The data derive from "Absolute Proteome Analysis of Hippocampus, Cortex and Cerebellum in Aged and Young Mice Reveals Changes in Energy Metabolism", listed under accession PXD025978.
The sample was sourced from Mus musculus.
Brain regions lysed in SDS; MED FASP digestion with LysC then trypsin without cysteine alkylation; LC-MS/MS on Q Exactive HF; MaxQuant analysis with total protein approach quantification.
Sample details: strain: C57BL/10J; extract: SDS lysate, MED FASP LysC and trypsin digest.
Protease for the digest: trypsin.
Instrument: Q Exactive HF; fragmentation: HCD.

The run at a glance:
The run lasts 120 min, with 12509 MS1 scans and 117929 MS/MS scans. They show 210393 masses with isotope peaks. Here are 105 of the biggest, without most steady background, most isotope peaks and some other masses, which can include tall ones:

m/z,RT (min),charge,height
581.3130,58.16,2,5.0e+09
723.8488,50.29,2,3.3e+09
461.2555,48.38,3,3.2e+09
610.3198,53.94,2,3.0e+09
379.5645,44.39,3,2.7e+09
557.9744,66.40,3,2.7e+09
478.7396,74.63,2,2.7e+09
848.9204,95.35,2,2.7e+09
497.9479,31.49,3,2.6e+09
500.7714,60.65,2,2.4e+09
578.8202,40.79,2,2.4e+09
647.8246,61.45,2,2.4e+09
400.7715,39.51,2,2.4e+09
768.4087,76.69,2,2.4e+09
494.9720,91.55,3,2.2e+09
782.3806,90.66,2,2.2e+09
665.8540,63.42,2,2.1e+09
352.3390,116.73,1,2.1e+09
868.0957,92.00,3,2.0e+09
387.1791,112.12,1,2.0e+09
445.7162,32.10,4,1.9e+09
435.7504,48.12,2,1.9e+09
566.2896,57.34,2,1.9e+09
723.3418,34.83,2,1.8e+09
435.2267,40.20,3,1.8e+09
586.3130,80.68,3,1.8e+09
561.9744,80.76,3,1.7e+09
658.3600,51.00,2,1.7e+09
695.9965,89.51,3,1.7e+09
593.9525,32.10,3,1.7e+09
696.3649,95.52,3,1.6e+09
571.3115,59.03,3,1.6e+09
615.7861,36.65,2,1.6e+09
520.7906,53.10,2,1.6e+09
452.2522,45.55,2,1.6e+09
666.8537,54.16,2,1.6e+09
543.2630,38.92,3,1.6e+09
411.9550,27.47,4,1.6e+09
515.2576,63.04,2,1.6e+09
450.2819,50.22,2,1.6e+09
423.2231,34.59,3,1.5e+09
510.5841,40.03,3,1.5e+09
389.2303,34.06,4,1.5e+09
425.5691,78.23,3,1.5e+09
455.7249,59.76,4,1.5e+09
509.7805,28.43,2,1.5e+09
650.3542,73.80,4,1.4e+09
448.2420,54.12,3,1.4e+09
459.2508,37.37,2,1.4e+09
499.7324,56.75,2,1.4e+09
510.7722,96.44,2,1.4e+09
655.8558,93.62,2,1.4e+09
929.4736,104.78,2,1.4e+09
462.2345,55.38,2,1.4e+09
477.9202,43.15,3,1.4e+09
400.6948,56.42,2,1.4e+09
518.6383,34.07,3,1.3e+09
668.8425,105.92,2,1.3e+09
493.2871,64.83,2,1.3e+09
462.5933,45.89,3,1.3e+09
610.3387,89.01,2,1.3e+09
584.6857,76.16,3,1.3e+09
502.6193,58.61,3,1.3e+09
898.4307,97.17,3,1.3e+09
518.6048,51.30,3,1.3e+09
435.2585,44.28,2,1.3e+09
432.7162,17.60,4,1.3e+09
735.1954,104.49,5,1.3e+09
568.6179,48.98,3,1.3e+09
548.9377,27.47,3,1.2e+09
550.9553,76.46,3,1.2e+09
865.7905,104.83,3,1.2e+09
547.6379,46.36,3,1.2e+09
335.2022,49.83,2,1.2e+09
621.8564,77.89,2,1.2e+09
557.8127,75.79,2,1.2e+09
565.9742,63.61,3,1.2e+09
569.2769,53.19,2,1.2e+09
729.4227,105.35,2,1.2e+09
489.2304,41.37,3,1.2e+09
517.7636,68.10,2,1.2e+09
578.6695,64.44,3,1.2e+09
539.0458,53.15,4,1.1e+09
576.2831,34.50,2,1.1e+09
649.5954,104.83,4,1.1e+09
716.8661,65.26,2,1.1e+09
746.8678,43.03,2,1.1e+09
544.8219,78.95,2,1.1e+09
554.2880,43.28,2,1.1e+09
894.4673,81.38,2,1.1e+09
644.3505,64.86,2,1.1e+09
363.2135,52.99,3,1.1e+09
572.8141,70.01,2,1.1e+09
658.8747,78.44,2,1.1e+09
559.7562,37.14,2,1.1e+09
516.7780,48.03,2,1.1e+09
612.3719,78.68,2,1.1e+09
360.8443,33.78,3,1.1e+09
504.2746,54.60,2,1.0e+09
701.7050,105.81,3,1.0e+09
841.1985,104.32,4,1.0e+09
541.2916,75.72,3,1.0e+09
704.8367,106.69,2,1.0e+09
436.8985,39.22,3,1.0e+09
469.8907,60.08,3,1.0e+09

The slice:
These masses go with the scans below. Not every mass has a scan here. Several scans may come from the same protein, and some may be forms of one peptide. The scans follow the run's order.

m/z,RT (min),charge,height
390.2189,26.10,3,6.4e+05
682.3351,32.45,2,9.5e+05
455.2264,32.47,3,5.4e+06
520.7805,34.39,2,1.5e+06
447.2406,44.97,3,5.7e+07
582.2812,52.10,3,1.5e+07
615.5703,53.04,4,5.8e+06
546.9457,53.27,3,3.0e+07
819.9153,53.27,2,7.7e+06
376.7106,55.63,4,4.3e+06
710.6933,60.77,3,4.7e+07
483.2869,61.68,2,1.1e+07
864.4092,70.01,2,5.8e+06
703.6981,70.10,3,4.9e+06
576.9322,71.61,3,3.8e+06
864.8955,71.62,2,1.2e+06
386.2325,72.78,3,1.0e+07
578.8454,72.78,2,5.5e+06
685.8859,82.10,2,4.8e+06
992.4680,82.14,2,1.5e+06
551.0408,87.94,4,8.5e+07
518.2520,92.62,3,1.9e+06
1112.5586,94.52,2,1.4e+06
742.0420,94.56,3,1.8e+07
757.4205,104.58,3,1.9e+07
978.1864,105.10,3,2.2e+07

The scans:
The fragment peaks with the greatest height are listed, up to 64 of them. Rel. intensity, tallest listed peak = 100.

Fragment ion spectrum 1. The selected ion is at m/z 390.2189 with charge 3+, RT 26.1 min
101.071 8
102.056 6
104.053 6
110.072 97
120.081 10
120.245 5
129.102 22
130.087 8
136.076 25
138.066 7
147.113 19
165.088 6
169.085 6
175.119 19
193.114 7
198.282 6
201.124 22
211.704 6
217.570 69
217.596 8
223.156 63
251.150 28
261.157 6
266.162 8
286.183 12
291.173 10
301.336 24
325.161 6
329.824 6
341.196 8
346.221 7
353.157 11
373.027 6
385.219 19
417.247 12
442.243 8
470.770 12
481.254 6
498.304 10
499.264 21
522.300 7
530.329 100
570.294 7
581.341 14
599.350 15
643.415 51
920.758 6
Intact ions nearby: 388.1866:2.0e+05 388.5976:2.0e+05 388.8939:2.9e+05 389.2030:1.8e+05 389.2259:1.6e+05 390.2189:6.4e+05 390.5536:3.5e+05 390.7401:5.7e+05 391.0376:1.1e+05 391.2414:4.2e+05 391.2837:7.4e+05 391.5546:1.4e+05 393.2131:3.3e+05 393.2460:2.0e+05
Peak identities: [(147.113, "y1 +K"), (341.196, "y3 +GH"), (442.243, "y4 +T"), (499.264, "y5 +G"), (570.294, "y6 +A"), (470.770, "y9++ +RLT"), (385.219, "b3 +DLR"), (193.114, "b3++"), (498.304, "b4 +L"), (599.350, "b5 +T"), (129.102, "y1-H2O"), (130.087, "y1-NH3"), (266.162, "y2-H2O"), (481.254, "y5-H2O"), (581.341, "b5-H2O"), (291.173, "b5-H2O++"), (201.124, "a2"), (353.157, "internal GTGH"), (110.072, "Imm-H")]
Interpretation: DLRLTAGTGHK
How sure: 99%
Also possible: none
Protein: Nuclear pore complex protein Nup160 (Nup160, Q9Z0W3)

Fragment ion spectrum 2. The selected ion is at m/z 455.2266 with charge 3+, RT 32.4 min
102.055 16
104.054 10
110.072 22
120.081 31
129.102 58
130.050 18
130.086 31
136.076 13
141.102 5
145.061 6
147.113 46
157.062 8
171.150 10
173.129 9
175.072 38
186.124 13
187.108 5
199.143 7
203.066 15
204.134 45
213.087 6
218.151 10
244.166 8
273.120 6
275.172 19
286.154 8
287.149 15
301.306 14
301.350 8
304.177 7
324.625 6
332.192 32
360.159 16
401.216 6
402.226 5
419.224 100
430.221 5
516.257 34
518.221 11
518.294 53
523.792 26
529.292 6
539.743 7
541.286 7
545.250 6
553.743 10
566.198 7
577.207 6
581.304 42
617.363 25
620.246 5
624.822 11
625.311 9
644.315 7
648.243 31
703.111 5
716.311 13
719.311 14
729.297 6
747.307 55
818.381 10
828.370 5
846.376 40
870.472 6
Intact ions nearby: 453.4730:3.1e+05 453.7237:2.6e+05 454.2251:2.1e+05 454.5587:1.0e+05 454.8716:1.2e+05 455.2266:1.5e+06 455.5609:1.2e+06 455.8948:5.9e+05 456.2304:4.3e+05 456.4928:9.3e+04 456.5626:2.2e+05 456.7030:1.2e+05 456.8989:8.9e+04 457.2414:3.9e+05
Peak identities: [(147.113, "y1 +K"), (204.134, "y2 +G"), (275.172, "y3 +A"), (332.192, "y4 +G"), (419.224, "y5 +S"), (518.294, "y6 +V"), (617.363, "y7 +V"), (523.792, "y11++"), (581.304, "y12++ +D"), (624.822, "y13++ +S"), (203.066, "b2 +DS"), (577.207, "b5 +DCR"), (648.243, "b6 +A"), (324.625, "b6++"), (747.307, "b7 +V"), (846.376, "b8 +V"), (545.250, "b11++ +VSG"), (129.102, "y1-H2O"), (130.086, "y1-NH3"), (186.124, "y2-H2O"), (187.108, "y2-NH3"), (401.216, "y5-H2O"), (729.297, "b7-H2O"), (828.370, "b8-H2O"), (175.072, "a2"), (620.246, "a6"), (719.311, "a7"), (818.381, "a8"), (145.061, "internal SG"), (171.150, "internal VV-CO"), (199.143, "internal VV"), (273.120, "internal SGAG"), (430.221, "internal CRAV")]
Interpretation: DSDCRAVVVSGAGK
How sure: 99%
Also possible: none
Protein: Delta(3,5)-Delta(2,4)-dienoyl-CoA isomerase, mitochondrial (Ech1, O35459)

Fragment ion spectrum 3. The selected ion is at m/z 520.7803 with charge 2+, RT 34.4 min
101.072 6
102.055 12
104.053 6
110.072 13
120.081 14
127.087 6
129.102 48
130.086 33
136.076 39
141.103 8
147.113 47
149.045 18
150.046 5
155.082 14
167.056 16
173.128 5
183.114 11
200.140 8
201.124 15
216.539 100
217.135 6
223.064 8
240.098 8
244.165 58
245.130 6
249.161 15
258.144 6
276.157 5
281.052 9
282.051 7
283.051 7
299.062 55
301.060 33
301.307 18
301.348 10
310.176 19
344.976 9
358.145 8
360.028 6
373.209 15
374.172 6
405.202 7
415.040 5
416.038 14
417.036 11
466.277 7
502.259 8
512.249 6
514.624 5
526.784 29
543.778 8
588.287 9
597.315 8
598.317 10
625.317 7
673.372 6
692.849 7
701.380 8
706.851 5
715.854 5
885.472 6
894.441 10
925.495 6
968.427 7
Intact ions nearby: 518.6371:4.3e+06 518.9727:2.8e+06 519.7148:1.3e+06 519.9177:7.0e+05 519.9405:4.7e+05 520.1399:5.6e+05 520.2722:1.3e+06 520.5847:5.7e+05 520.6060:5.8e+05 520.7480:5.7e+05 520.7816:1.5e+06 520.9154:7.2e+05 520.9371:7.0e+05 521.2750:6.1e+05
Peak identities: none made
Interpretation: not identified

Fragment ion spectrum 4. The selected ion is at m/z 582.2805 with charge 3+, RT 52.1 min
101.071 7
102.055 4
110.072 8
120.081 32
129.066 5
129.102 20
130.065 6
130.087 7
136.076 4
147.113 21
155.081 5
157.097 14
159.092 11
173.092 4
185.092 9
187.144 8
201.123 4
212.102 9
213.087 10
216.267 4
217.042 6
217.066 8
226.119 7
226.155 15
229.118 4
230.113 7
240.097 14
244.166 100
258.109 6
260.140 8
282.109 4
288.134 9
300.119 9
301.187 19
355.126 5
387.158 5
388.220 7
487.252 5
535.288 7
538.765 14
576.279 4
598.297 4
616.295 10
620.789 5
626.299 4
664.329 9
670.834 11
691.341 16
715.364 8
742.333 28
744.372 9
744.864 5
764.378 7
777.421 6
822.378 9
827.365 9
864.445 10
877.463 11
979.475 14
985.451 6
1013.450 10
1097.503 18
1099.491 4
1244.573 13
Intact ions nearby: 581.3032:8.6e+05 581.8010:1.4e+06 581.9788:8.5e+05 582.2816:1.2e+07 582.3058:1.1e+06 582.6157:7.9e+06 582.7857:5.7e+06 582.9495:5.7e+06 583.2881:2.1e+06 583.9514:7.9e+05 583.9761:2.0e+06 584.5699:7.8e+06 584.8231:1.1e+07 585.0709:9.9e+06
Peak identities: [(147.113, "y1 +K"), (244.166, "y2 +P"), (487.252, "y4 +QD"), (616.295, "y5 +E"), (715.364, "y6 +V"), (670.834, "y11++"), (744.372, "y12++ +F"), (258.109, "b2 +QE"), (129.102, "y1-H2O"), (130.087, "y1-NH3"), (226.155, "y2-H2O"), (240.097, "b2-H2O"), (827.365, "b7-NH3"), (1013.450, "b8-NH3"), (620.789, "b10-H2O++"), (742.333, "b12-H2O++"), (101.071, "a1"), (230.113, "a2"), (576.279, "precursor-H2O+++"), (185.092, "internal DP-CO"), (201.123, "internal VE-CO"), (213.087, "internal DP"), (229.118, "internal VE"), (102.055, "Imm-E"), (120.081, "Imm-F"), (159.092, "Imm-W")]
Interpretation: QEFPREGWVEQDPK
How sure: 99%
Also possible: none
Protein: Glycerol kinase (Gk, Q64516)

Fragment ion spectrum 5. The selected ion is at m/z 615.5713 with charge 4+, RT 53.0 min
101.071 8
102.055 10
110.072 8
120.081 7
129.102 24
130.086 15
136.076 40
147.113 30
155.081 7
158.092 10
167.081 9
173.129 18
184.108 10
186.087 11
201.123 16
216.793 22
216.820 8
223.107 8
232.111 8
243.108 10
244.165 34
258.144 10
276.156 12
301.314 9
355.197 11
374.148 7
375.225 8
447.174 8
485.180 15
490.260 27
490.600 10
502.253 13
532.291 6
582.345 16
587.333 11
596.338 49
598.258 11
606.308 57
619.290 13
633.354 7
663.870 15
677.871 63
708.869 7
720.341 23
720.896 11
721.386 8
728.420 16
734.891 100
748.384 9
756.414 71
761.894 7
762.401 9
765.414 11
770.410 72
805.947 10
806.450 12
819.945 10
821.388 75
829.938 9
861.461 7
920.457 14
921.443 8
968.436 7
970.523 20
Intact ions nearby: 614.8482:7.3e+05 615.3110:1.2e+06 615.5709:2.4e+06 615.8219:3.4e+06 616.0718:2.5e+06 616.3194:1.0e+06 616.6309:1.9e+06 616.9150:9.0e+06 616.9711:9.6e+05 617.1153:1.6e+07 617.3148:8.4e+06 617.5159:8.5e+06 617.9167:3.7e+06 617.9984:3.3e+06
Peak identities: [(147.113, "y1 +K"), (276.156, "y2 +E"), (375.225, "y3 +V"), (619.290, "y5 +ED"), (720.341, "y6 +T"), (821.388, "y7 +T"), (920.457, "y8 +V"), (596.338, "b12++"), (677.871, "b13++ +Y"), (734.891, "b14++ +N"), (770.410, "b15++ +A"), (819.945, "b16++ +V"), (129.102, "y1-H2O"), (130.086, "y1-NH3"), (258.144, "y2-H2O"), (587.333, "b12-H2O++"), (761.894, "b15-NH3++"), (861.461, "b17-H2O++"), (158.092, "internal NA-CO"), (173.129, "internal SL-CO"), (186.087, "internal NA"), (201.123, "internal SL"), (447.174, "internal TTED"), (102.055, "Imm-E"), (110.072, "Imm-H"), (136.076, "Imm-Y"), (762.401, "b15-NH3++ isotope")]
Interpretation: GHRSVGGIRASLYNAVTTEDVEK
How sure: 99%
Also possible: none
Protein: Phosphoserine aminotransferase (Psat1, Q99K85)

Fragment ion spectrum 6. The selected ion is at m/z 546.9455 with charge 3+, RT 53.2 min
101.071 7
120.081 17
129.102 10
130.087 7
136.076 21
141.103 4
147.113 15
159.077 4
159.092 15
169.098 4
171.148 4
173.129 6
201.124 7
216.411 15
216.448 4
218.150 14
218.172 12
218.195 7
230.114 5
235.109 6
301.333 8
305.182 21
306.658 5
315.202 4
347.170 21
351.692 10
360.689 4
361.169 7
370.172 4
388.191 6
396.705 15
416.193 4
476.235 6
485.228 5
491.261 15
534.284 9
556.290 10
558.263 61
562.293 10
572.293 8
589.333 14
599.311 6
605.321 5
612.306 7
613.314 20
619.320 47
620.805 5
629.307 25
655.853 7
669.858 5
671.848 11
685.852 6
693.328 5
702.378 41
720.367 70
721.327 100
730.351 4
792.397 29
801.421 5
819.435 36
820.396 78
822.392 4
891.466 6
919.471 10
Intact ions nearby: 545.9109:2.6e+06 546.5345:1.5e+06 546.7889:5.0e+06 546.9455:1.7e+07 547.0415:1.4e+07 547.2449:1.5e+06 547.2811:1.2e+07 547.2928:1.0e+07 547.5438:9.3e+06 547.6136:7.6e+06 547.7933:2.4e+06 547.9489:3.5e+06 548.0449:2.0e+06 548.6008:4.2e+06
Peak identities: [(147.113, "y1 +K"), (218.150, "y2 +A"), (305.182, "y3 +S"), (491.261, "y4 +W"), (562.293, "y5 +A"), (619.320, "y6 +G"), (720.367, "y7 +T"), (360.689, "y7++"), (819.435, "y8 +V"), (558.263, "b6"), (721.327, "b7 +Y"), (361.169, "b7++"), (820.396, "b8 +V"), (919.471, "b9 +V"), (129.102, "y1-H2O"), (130.087, "y1-NH3"), (201.124, "y2-NH3"), (801.421, "y8-H2O"), (101.071, "a2"), (693.328, "a7"), (792.397, "a8"), (891.466, "a9"), (159.077, "internal SA"), (230.114, "internal TGA"), (416.193, "internal TGAW"), (136.076, "Imm-Y"), (159.092, "Imm-W")]
Interpretation: AGRSADYVVTGAWSAK
How sure: 99%
Also possible: none
Protein: Phosphoserine aminotransferase (Psat1, Q99K85)

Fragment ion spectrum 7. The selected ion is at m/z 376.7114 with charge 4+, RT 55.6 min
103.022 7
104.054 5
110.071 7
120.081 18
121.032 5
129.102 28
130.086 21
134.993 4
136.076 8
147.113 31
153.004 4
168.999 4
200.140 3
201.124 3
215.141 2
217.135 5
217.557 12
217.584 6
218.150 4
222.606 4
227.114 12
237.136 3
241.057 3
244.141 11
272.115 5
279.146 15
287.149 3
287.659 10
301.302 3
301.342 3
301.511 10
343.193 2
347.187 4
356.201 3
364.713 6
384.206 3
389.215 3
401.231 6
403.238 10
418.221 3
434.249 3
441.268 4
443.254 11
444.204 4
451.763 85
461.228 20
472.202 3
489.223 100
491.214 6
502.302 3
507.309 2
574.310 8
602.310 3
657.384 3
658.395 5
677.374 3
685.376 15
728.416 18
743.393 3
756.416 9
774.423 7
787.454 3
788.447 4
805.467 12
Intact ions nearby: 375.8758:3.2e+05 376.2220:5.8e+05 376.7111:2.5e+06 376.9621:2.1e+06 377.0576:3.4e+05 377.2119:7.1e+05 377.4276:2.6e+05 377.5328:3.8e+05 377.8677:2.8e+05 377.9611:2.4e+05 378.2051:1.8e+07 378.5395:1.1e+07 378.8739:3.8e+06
Peak identities: [(147.113, "y1 +K"), (218.150, "y2 +A"), (389.215, "y4 +GN"), (502.302, "y5 +I"), (658.395, "y6 +R"), (805.467, "y7 +F"), (403.238, "y7++"), (451.763, "y8++ +P"), (301.511, "y8+++"), (244.141, "b2 +SR"), (489.223, "b4 +MN"), (602.310, "b5 +I"), (129.102, "y1-H2O"), (130.086, "y1-NH3"), (200.140, "y2-H2O"), (201.124, "y2-NH3"), (788.447, "y7-NH3"), (443.254, "y8-NH3++"), (227.114, "b2-NH3"), (472.202, "b4-NH3"), (347.187, "a3"), (461.228, "a4"), (574.310, "a5"), (401.231, "internal PFR"), (685.376, "internal PFRIGN"), (104.054, "Imm-M"), (120.081, "Imm-F")]
Interpretation: SRMNIPFRIGNAK
How sure: 99%
Also possible: none
Protein: Phosphoserine aminotransferase (Psat1, Q99K85)

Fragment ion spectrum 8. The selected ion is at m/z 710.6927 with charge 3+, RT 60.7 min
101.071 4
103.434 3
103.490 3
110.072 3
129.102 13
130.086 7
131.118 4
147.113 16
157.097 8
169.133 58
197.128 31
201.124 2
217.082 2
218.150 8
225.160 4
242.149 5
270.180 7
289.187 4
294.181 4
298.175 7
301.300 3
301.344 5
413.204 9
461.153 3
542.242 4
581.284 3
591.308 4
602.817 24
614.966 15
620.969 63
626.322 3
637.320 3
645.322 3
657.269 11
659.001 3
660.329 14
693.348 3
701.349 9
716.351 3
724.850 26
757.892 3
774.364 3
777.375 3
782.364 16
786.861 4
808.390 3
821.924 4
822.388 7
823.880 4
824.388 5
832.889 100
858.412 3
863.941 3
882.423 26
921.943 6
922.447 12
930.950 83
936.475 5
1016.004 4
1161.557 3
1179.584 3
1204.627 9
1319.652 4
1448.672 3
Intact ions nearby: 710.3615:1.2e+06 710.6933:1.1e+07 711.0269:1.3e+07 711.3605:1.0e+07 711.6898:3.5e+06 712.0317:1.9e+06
Peak identities: none made
Interpretation: no reliable match

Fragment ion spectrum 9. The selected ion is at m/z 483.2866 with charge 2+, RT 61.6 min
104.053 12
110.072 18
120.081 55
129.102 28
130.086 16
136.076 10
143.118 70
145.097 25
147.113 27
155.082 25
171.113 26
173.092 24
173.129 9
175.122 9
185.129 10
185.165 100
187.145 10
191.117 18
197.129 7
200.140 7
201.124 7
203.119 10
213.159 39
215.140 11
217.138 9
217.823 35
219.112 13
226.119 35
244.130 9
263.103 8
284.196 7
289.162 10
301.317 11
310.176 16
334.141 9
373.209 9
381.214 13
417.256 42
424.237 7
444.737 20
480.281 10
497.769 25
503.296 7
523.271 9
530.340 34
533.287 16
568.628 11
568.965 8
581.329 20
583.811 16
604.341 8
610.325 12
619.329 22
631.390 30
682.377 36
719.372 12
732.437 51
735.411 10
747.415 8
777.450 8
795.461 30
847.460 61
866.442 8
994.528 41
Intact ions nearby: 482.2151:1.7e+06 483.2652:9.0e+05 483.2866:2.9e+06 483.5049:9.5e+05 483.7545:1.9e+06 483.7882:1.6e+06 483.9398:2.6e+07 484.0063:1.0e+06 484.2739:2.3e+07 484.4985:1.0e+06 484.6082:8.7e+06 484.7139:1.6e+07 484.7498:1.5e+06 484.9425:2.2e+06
Peak identities: [(147.113, "y1 +K"), (310.176, "y2 +Y"), (381.214, "y3 +A"), (480.281, "y4 +V"), (581.329, "y5 +T"), (682.377, "y6 +T"), (795.461, "y7 +L"), (171.113, "b2 +GL"), (284.196, "b3 +L"), (129.102, "y1-H2O"), (130.086, "y1-NH3"), (777.450, "y7-H2O"), (143.118, "a2"), (373.209, "internal TTVA"), (136.076, "Imm-Y")]
Interpretation: GLLTTVAYK
How sure: 99%
Also possible: none
Protein: Glycerol kinase (Gk, Q64516)

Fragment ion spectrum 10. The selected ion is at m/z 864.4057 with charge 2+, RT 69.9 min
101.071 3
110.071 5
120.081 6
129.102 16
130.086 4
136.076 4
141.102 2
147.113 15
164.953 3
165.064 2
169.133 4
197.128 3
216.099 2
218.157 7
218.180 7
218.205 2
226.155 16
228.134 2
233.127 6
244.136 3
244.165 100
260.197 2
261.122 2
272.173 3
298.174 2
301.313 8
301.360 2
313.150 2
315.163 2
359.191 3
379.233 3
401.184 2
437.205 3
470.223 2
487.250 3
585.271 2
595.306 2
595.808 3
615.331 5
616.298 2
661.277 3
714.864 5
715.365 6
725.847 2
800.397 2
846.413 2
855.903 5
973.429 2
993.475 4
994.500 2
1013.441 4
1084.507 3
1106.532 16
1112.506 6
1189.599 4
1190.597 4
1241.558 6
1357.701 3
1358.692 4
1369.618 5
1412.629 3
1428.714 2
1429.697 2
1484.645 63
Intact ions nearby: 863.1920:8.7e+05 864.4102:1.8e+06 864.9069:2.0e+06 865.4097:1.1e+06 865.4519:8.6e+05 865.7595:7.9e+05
Compared with scan 4, this peptide measures about 17.02 Da lighter. Recurring here: scan 4's y1, y2, y4, y5 and y6.
Peak identities: [(147.113, "y1 +K"), (244.165, "y2 +P"), (359.191, "y3 +D"), (487.250, "y4 +Q"), (616.298, "y5 +E"), (715.365, "y6 +V"), (1013.441, "b8"), (1112.506, "b9 +V"), (1241.558, "b10 +E"), (1369.618, "b11 +Q"), (1484.645, "b12 +D"), (129.102, "y1-H2O"), (130.086, "y1-NH3"), (226.155, "y2-H2O"), (470.223, "y4-NH3"), (101.071, "Imm-Q"), (120.081, "Imm-F")]
Interpretation: [Gln->pyro-Glu]-QEFPREGWVEQDPK
How sure: 90%
Also possible: none
Protein: Glycerol kinase (Gk, Q64516)

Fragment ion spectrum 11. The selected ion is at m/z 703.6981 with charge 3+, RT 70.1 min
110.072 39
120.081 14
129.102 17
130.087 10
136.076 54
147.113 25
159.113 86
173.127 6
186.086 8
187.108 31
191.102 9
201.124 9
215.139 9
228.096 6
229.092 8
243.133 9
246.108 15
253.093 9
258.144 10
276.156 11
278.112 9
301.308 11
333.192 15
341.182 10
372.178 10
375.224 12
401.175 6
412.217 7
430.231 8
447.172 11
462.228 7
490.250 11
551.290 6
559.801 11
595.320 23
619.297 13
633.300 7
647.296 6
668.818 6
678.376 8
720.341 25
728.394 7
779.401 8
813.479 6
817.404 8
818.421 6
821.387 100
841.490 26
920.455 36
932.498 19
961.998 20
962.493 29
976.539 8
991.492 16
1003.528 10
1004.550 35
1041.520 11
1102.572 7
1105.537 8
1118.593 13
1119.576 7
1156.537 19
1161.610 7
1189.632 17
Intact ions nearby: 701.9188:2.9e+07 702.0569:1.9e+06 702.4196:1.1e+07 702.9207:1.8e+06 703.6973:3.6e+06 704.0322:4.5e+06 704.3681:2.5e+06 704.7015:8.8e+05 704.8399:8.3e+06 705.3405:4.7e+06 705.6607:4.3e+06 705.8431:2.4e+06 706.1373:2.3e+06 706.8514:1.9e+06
Compared with scan 5, the neutral mass is about 350.18 Da lighter. Shared peaks include that scan's y1, y2, y3, y5, y6, y7 and y8. Shifted by that mass, divided by the ion's charge: that scan's b14++ to 559.801 (b11++ here), b15++ to 595.320 (b12++ here).
Peak identities: [(147.113, "y1 +K"), (276.156, "y2 +E"), (375.224, "y3 +V"), (490.250, "y4 +D"), (619.297, "y5 +E"), (720.341, "y6 +T"), (821.387, "y7 +T"), (920.455, "y8 +V"), (991.492, "y9 +A"), (1105.537, "y10 +N"), (961.998, "y18++"), (187.108, "b2 +SV"), (841.490, "b9"), (1004.550, "b10 +Y"), (1118.593, "b11 +N"), (559.801, "b11++"), (1189.632, "b12 +A"), (595.320, "b12++"), (129.102, "y1-H2O"), (130.087, "y1-NH3"), (258.144, "y2-H2O"), (551.290, "b11-NH3++"), (159.113, "a2"), (173.127, "internal SL-CO"), (186.086, "internal NA"), (201.124, "internal SL"), (278.112, "internal YN"), (447.172, "internal TTED"), (136.076, "Imm-Y"), (962.493, "y18++ isotope")]
Interpretation: SVGGIRASLYNAVTTEDVEK
How sure: 99%
Also possible: none
Protein: Phosphoserine aminotransferase (Psat1, Q99K85)

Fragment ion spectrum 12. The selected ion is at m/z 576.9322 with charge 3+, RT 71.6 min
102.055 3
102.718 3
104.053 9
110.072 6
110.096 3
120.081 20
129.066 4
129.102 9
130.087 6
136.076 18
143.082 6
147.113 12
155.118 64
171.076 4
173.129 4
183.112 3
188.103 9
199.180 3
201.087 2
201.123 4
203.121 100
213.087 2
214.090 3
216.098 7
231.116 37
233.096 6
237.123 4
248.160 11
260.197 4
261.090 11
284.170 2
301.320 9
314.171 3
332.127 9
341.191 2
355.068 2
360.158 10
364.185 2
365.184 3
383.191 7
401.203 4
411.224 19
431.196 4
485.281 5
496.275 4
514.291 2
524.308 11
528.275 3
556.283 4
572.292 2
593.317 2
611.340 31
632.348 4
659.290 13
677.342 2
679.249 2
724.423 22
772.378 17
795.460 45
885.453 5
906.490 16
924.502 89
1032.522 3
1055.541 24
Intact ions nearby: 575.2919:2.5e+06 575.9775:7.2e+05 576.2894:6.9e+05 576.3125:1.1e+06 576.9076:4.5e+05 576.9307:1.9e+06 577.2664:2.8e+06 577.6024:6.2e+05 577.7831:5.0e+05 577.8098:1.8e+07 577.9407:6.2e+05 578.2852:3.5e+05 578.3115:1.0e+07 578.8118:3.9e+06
Peak identities: [(147.113, "y1 +K"), (284.170, "y2 +H"), (341.191, "y3 +G"), (556.283, "y5 +NT"), (659.290, "y6 +C"), (772.378, "y7 +L"), (885.453, "y8 +L"), (1032.522, "y9 +F"), (216.098, "b2 +NT"), (129.102, "y1-H2O"), (130.087, "y1-NH3"), (679.249, "b7-H2O"), (188.103, "a2"), (110.072, "Imm-H"), (120.081, "Imm-F"), (136.076, "Imm-Y")]
Interpretation: NTYGTGCFLLCNTGHK
How sure: 99%
Also possible: none
Protein: Glycerol kinase (Gk, Q64516)
Likely interfering peptide: VMEALSLYTK (2+, m/z 577.81): b2 231.116, y2 248.160, b3 360.158, y3 411.224, b4 431.196, y4 524.308, y5 611.340, y6 724.423, y7 795.460, y8 924.502, y9 1055.541

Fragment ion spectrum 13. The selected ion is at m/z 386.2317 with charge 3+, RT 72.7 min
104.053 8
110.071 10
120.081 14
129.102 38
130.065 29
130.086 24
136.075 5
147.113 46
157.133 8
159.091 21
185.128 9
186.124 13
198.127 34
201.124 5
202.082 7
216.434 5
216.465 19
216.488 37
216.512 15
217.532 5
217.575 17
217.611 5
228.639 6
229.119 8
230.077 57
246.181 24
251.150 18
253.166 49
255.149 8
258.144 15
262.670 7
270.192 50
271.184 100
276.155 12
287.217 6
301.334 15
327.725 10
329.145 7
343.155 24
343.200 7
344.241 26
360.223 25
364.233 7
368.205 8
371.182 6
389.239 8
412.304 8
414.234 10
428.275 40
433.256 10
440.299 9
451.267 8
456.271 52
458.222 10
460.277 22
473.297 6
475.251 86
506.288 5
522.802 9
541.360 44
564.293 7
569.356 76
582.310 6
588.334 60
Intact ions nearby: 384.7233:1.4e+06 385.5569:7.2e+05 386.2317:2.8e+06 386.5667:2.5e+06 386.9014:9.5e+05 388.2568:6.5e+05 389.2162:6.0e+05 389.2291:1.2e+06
Peak identities: [(147.113, "y1 +K"), (246.181, "y2 +V"), (360.223, "y3 +N"), (475.251, "y4 +D"), (588.334, "y5 +L"), (270.192, "b2 +LR"), (456.271, "b3 +W"), (228.639, "b3++"), (569.356, "b4 +L"), (129.102, "y1-H2O"), (130.086, "y1-NH3"), (343.200, "y3-NH3"), (458.222, "y4-NH3"), (253.166, "b2-NH3"), (428.275, "a3"), (541.360, "a4"), (201.124, "internal LD-CO"), (202.082, "internal DN-CO"), (229.119, "internal LD"), (230.077, "internal DN"), (329.145, "internal DNV"), (159.091, "Imm-W")]
Interpretation: LRWLLDNVK
How sure: 99%
Also possible: none
Protein: Glycerol kinase (Gk, Q64516)
Likely interfering peptide: LHISMLALEK (3+, m/z 385.56): b2 251.150, y2 276.155, b3 364.233, y3 389.239, b4 451.267, y4 460.277, b5 582.310

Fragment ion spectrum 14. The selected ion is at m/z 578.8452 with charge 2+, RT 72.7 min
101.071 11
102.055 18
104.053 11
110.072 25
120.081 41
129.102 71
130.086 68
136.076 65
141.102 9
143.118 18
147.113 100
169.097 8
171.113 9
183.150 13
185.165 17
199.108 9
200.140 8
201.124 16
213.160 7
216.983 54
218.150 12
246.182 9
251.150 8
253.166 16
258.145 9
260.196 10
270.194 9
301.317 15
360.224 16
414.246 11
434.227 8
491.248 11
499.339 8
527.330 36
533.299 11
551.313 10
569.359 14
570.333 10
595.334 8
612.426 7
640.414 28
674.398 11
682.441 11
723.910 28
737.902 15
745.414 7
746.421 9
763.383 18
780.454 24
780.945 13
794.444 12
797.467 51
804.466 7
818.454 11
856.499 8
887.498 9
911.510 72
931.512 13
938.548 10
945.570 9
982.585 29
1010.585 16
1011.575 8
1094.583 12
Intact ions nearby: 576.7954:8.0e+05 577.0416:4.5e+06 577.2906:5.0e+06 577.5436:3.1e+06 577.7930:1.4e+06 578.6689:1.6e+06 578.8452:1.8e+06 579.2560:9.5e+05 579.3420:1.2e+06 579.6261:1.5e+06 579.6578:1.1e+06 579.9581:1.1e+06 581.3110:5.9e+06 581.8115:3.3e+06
The same neutral mass as scan 13, at another charge and at about the same time. Shared peaks include that scan's b2, b4, y1, y2 and y3.
Peak identities: [(147.113, "y1 +K"), (246.182, "y2 +V"), (360.224, "y3 +N"), (887.498, "y7"), (270.194, "b2 +LR"), (569.359, "b4 +WL"), (682.441, "b5 +L"), (797.467, "b6 +D"), (911.510, "b7 +N"), (1010.585, "b8 +V"), (129.102, "y1-H2O"), (130.086, "y1-NH3"), (253.166, "b2-NH3"), (982.585, "a8"), (570.333, "precursor-NH3++")]
Interpretation: LRWLLDNVK
How sure: 99%
Also possible: none
Protein: Glycerol kinase (Gk, Q64516)

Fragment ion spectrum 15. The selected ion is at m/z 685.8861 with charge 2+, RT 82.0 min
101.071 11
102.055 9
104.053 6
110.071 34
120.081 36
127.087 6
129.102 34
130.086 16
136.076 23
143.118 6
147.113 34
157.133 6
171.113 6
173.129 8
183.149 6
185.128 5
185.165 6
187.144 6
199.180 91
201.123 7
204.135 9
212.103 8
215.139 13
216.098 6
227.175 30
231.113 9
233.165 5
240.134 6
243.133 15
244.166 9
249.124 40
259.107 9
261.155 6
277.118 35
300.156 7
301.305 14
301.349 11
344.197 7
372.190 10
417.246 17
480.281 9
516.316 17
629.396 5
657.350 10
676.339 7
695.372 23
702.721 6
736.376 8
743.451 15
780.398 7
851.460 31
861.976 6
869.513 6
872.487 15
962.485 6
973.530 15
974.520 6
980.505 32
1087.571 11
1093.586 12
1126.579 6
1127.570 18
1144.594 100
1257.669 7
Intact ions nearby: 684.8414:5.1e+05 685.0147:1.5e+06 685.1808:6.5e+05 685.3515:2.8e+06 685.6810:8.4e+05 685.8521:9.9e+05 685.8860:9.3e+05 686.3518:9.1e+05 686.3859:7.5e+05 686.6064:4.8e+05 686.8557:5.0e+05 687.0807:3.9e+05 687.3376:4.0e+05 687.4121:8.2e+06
Peak identities: [(417.246, "y3 +REL"), (516.316, "y4 +V"), (629.396, "y5 +L"), (743.451, "y6 +N"), (872.487, "y7 +E"), (973.530, "y8 +T"), (1087.571, "y9 +N"), (1144.594, "y10 +G"), (1257.669, "y11 +I"), (227.175, "b2 +II"), (243.133, "y2-H2O"), (1126.579, "y10-H2O"), (1127.570, "y10-NH3"), (1093.586, "b10-NH3"), (199.180, "a2"), (102.055, "Imm-E")]
Interpretation: IIGNTENLVREL
How sure: 99%
Also possible: none
Protein: Phosphoserine aminotransferase (Psat1, Q99K85)

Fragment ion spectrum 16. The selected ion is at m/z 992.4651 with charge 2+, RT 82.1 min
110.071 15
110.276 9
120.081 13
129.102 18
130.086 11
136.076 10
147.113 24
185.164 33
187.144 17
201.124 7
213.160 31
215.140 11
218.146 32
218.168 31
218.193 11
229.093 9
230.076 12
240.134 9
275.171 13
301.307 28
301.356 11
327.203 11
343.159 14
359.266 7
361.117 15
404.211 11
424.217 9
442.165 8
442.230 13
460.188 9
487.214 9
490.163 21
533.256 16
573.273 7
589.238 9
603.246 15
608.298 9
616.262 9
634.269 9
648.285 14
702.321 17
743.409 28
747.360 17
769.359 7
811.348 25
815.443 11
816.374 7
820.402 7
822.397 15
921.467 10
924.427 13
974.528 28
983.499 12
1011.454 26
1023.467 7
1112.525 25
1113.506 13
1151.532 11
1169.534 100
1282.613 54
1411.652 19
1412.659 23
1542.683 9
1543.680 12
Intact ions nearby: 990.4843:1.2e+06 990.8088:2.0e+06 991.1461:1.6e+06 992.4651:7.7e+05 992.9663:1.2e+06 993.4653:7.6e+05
Peak identities: none made
Interpretation: unidentified

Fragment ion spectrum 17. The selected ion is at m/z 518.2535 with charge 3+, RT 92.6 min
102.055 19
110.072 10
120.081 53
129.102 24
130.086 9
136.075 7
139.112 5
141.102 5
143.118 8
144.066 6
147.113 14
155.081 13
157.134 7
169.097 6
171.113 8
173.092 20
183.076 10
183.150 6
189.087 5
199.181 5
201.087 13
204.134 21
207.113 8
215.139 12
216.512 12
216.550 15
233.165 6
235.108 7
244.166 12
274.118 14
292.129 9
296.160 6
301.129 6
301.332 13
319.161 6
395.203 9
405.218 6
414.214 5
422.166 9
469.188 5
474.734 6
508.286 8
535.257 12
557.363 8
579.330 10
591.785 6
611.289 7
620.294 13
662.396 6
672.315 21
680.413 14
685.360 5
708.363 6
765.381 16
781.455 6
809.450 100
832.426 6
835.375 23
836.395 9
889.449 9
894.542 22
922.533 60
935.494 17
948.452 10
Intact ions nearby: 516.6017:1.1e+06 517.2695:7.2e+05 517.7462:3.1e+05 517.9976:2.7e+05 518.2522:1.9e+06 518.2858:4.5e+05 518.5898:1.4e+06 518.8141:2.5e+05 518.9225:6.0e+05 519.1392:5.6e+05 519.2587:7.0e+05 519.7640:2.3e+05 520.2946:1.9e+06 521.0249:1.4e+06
Peak identities: [(147.113, "y1 +K"), (204.134, "y2 +G"), (319.161, "y3 +N[Deamidated]"), (422.166, "y4 +C"), (535.257, "y5 +L"), (672.315, "y6 +H"), (835.375, "y7 +Y"), (948.452, "y8 +I"), (474.734, "y8++"), (591.785, "y10++ +SF"), (620.294, "y11++ +G"), (201.087, "b2 +EA"), (129.102, "y1-H2O"), (130.086, "y1-NH3"), (611.289, "y11-H2O++"), (183.076, "b2-H2O"), (296.160, "b3-H2O"), (102.055, "a1"), (173.092, "a2"), (274.118, "internal GSF-H2O"), (292.129, "internal GSF"), (414.214, "internal IYH"), (469.188, "internal HLCN[Deamidated]"), (110.072, "Imm-H"), (120.081, "Imm-F"), (136.075, "Imm-Y")]
Interpretation: EALGSFIYHLCN[Deamidated]GK
How sure: 99%
Also possible: none
Protein: Integral membrane protein 2C (Itm2c, Q91VK4)

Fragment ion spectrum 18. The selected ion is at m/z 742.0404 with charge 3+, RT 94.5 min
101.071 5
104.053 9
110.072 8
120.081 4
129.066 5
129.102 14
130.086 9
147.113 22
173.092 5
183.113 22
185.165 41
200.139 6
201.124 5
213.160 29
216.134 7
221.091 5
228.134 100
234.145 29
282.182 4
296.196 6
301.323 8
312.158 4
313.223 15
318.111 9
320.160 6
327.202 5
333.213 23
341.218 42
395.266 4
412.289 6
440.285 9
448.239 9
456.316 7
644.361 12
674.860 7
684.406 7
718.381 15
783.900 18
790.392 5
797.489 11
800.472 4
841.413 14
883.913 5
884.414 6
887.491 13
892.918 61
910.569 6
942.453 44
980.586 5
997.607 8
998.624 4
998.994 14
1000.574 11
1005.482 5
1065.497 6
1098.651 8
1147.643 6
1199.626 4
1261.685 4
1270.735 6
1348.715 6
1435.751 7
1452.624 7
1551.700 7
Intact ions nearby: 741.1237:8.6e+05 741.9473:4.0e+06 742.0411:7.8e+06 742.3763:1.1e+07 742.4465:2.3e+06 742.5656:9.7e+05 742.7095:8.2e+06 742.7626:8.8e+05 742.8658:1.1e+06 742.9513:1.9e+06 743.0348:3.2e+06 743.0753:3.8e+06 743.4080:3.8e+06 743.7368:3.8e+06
Peak identities: [(147.113, "y1 +K"), (234.145, "y2 +S"), (333.213, "y3 +V"), (448.239, "y4 +D"), (644.361, "y6 +PV"), (887.491, "y8 +SR"), (1000.574, "y9 +L"), (1147.643, "y10 +F"), (1261.685, "y11 +N"), (1348.715, "y12 +S"), (674.860, "y12++"), (1435.751, "y13 +S"), (718.381, "y13++"), (783.900, "y14++ +M"), (841.413, "y15++ +D"), (892.918, "y16++ +C"), (942.453, "y17++ +V"), (998.994, "y18++ +L"), (129.066, "b2 +GA"), (228.134, "b3 +V"), (341.218, "b4 +L"), (440.285, "b5 +V"), (129.102, "y1-H2O"), (130.086, "y1-NH3"), (216.134, "y2-H2O"), (883.913, "y16-H2O++"), (884.414, "y16-NH3++"), (101.071, "a2"), (200.139, "a3"), (313.223, "a4"), (412.289, "a5"), (183.113, "internal LS-H2O"), (185.165, "internal VL-CO"), (201.124, "internal LS"), (213.160, "internal VL"), (312.158, "internal PVD"), (318.111, "internal VCD"), (104.053, "Imm-M"), (120.081, "Imm-F")]
Interpretation: GAVLVCDMSSNFLSRPVDVSK
How sure: 99%
Also possible: none
Protein: Phosphoserine aminotransferase (Psat1, Q99K85)

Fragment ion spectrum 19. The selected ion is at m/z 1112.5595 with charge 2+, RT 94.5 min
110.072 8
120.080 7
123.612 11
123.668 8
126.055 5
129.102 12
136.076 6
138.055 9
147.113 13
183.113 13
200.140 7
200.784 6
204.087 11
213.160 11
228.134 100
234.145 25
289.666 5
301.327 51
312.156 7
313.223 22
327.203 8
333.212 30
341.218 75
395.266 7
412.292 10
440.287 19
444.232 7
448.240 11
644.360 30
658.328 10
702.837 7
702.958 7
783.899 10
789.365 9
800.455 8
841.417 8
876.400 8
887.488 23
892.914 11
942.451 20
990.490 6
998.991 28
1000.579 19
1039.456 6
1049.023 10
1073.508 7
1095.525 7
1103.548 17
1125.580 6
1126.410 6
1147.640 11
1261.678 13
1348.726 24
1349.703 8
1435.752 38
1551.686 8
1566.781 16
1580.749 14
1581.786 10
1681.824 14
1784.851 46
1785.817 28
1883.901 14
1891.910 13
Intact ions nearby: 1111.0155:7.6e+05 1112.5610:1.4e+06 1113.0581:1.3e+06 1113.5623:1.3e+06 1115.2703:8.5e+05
The same neutral mass as scan 18, in a different charge state and at about the same time. Shared peaks include scan 18's y11, y12, y13, y14++, y15++, y16++, y17++ and y18++.
Peak identities: [(147.113, "y1 +K"), (234.145, "y2 +S"), (333.212, "y3 +V"), (448.240, "y4 +D"), (644.360, "y6 +PV"), (800.455, "y7 +R"), (887.488, "y8 +S"), (1000.579, "y9 +L"), (1147.640, "y10 +F"), (1261.678, "y11 +N"), (1348.726, "y12 +S"), (1435.752, "y13 +S"), (1566.781, "y14 +M"), (783.899, "y14++"), (1681.824, "y15 +D"), (841.417, "y15++"), (1784.851, "y16 +C"), (892.914, "y16++"), (1883.901, "y17 +V"), (942.451, "y17++"), (998.991, "y18++ +L"), (228.134, "b3 +GAV"), (341.218, "b4 +L"), (440.287, "b5 +V"), (658.328, "b7 +CD"), (789.365, "b8 +M"), (876.400, "b9 +S"), (1580.749, "b15"), (1891.910, "b18 +PVD"), (129.102, "y1-H2O"), (990.490, "y18-NH3++"), (200.140, "a3"), (313.223, "a4"), (412.292, "a5"), (1103.548, "precursor-H2O++"), (213.160, "internal VL"), (312.156, "internal PVD"), (120.080, "Imm-F")]
Interpretation: GAVLVCDMSSNFLSRPVDVSK
How sure: 99%
Also possible: none
Protein: Phosphoserine aminotransferase (Psat1, Q99K85)

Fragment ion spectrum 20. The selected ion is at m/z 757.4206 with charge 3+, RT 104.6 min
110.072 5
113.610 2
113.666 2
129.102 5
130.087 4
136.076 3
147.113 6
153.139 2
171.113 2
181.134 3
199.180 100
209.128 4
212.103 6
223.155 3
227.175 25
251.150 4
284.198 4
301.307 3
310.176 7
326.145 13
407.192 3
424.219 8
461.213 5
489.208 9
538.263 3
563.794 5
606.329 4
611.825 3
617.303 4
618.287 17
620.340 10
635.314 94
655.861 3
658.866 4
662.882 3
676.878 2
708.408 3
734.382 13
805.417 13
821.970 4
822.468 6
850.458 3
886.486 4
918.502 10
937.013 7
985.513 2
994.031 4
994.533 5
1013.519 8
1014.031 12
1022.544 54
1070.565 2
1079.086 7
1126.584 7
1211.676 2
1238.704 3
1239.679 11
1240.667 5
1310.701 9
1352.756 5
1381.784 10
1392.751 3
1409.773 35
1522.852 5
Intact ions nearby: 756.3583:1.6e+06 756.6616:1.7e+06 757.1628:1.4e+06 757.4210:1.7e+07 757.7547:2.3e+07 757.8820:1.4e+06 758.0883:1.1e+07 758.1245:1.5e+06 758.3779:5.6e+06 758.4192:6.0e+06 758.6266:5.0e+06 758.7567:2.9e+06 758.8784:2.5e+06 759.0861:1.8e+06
Peak identities: [(147.113, "y1 +K"), (310.176, "y2 +Y"), (424.219, "y3 +N"), (538.263, "y4 +N"), (635.314, "y5 +P"), (734.382, "y6 +V"), (805.417, "y7 +A"), (918.502, "y8 +L"), (658.866, "y11++ +REL"), (708.408, "y12++ +V"), (821.970, "y14++ +NL"), (886.486, "y15++ +E"), (937.013, "y16++ +T"), (994.031, "y17++ +N"), (1022.544, "y18++ +G"), (1079.086, "y19++ +I"), (227.175, "b2 +II"), (284.198, "b3 +G"), (1239.679, "b11"), (620.340, "b11++"), (1352.756, "b12 +L"), (676.878, "b12++"), (129.102, "y1-H2O"), (130.087, "y1-NH3"), (407.192, "y3-NH3"), (618.287, "y5-NH3"), (985.513, "y17-NH3++"), (1014.031, "y18-NH3++"), (1070.565, "y19-NH3++"), (611.825, "b11-NH3++"), (199.180, "a2"), (1211.676, "a11"), (171.113, "internal IG"), (212.103, "internal PN"), (326.145, "internal PNN"), (489.208, "internal PNNY"), (136.076, "Imm-Y"), (822.468, "y14++ isotope"), (994.533, "y17++ isotope")]
Interpretation: IIGNTENLVRELLAVPNNYK
How sure: 99%
Also possible: none
Protein: Phosphoserine aminotransferase (Psat1, Q99K85)

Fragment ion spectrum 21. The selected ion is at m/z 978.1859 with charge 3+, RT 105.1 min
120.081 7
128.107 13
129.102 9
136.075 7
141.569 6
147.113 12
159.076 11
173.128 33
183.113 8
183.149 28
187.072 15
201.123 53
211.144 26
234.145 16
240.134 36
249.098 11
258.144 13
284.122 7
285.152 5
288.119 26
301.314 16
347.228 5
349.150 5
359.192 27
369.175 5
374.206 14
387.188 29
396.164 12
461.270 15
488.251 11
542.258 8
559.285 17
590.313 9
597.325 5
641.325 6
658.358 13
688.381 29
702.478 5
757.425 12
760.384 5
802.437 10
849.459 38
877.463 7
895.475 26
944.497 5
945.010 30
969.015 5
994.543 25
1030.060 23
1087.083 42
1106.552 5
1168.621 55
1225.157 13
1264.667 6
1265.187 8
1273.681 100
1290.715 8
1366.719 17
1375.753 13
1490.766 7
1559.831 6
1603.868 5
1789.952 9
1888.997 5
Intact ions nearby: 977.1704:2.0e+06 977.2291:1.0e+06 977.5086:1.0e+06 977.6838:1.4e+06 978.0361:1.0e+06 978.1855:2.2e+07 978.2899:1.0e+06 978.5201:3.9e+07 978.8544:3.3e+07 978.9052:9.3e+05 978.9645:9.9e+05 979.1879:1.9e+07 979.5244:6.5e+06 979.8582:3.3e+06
Peak identities: [(147.113, "y1 +K"), (234.145, "y2 +S"), (347.228, "y3 +L"), (461.270, "y4 +N"), (590.313, "y5 +E"), (877.463, "y8 +STV"), (1375.753, "y12"), (688.381, "y12++"), (1603.868, "y14 +LD"), (802.437, "y14++"), (1789.952, "y15 +W"), (895.475, "y15++"), (1888.997, "y16 +V"), (945.010, "y16++"), (994.543, "y17++ +V"), (1030.060, "y18++ +A"), (1087.083, "y19++ +N"), (1168.621, "y20++ +Y"), (1225.157, "y21++ +L"), (1273.681, "y22++ +P"), (1366.719, "y24++ +GE"), (201.123, "b2 +VT"), (258.144, "b3 +G"), (387.188, "b4 +E"), (597.325, "b6 +PL"), (760.384, "b7 +Y"), (129.102, "y1-H2O"), (1264.667, "y22-H2O++"), (183.113, "b2-H2O"), (240.134, "b3-H2O"), (369.175, "b4-H2O"), (173.128, "a2"), (359.192, "a4"), (159.076, "internal TG"), (183.149, "internal PL-CO"), (187.072, "internal GE"), (211.144, "internal PL"), (284.122, "internal GEP"), (288.119, "internal TGE"), (349.150, "internal YNA"), (374.206, "internal PLY"), (488.251, "internal PLYN"), (559.285, "internal PLYNA"), (658.358, "internal PLYNAV"), (136.075, "Imm-Y")]
Interpretation: VTGEPLYNAVVWLDLRTQSTVENLSK
How sure: 99%
Also possible: none
Protein: Glycerol kinase (Gk, Q64516)

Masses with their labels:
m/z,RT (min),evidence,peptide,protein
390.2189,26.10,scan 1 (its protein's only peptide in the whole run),DLRLTAGTGHK,Nup160 (rests on one peptide)
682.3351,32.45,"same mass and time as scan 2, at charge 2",DSDCRAVVVSGAGK,Ech1
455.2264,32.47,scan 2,DSDCRAVVVSGAGK,Ech1
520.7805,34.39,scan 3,unknown,-
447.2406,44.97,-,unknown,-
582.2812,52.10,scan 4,QEFPREGWVEQDPK,Gk
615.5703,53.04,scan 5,GHRSVGGIRASLYNAVTTEDVEK,Psat1
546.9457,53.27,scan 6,AGRSADYVVTGAWSAK,Psat1
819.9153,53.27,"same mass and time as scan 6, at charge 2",AGRSADYVVTGAWSAK,Psat1
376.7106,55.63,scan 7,SRMNIPFRIGNAK,Psat1
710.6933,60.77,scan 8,unknown,-
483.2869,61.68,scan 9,GLLTTVAYK,Gk
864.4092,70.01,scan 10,[Gln->pyro-Glu]-QEFPREGWVEQDPK,Gk
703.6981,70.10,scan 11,SVGGIRASLYNAVTTEDVEK,Psat1
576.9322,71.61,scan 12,NTYGTGCFLLCNTGHK,Gk
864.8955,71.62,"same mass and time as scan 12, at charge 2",NTYGTGCFLLCNTGHK,Gk
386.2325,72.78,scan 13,LRWLLDNVK,Gk
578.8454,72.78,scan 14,LRWLLDNVK,Gk
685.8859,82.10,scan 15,IIGNTENLVREL,Psat1
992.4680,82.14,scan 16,unknown,-
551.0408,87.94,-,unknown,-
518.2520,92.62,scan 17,EALGSFIYHLCN[Deamidated]GK,Itm2c
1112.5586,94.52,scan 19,GAVLVCDMSSNFLSRPVDVSK,Psat1
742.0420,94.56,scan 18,GAVLVCDMSSNFLSRPVDVSK,Psat1
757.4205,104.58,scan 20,IIGNTENLVRELLAVPNNYK,Psat1
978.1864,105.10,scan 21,VTGEPLYNAVVWLDLRTQSTVENLSK,Gk

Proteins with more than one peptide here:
- Scans 4, 9, 10, 12, 13, 14 and 21: 5 peptides of Glycerol kinase (Gk, Q64516). These scans cover residues 45-58, 103-128, 154-162, 283-298 and 305-313 of its 559 residues.
- Scans 5, 6, 7, 11, 15, 18, 19 and 20: 7 peptides of Phosphoserine aminotransferase (Psat1, Q99K85). These scans cover residues 52-71, 95-110, 170-190, 299-311 and 334-356 of its 370 residues.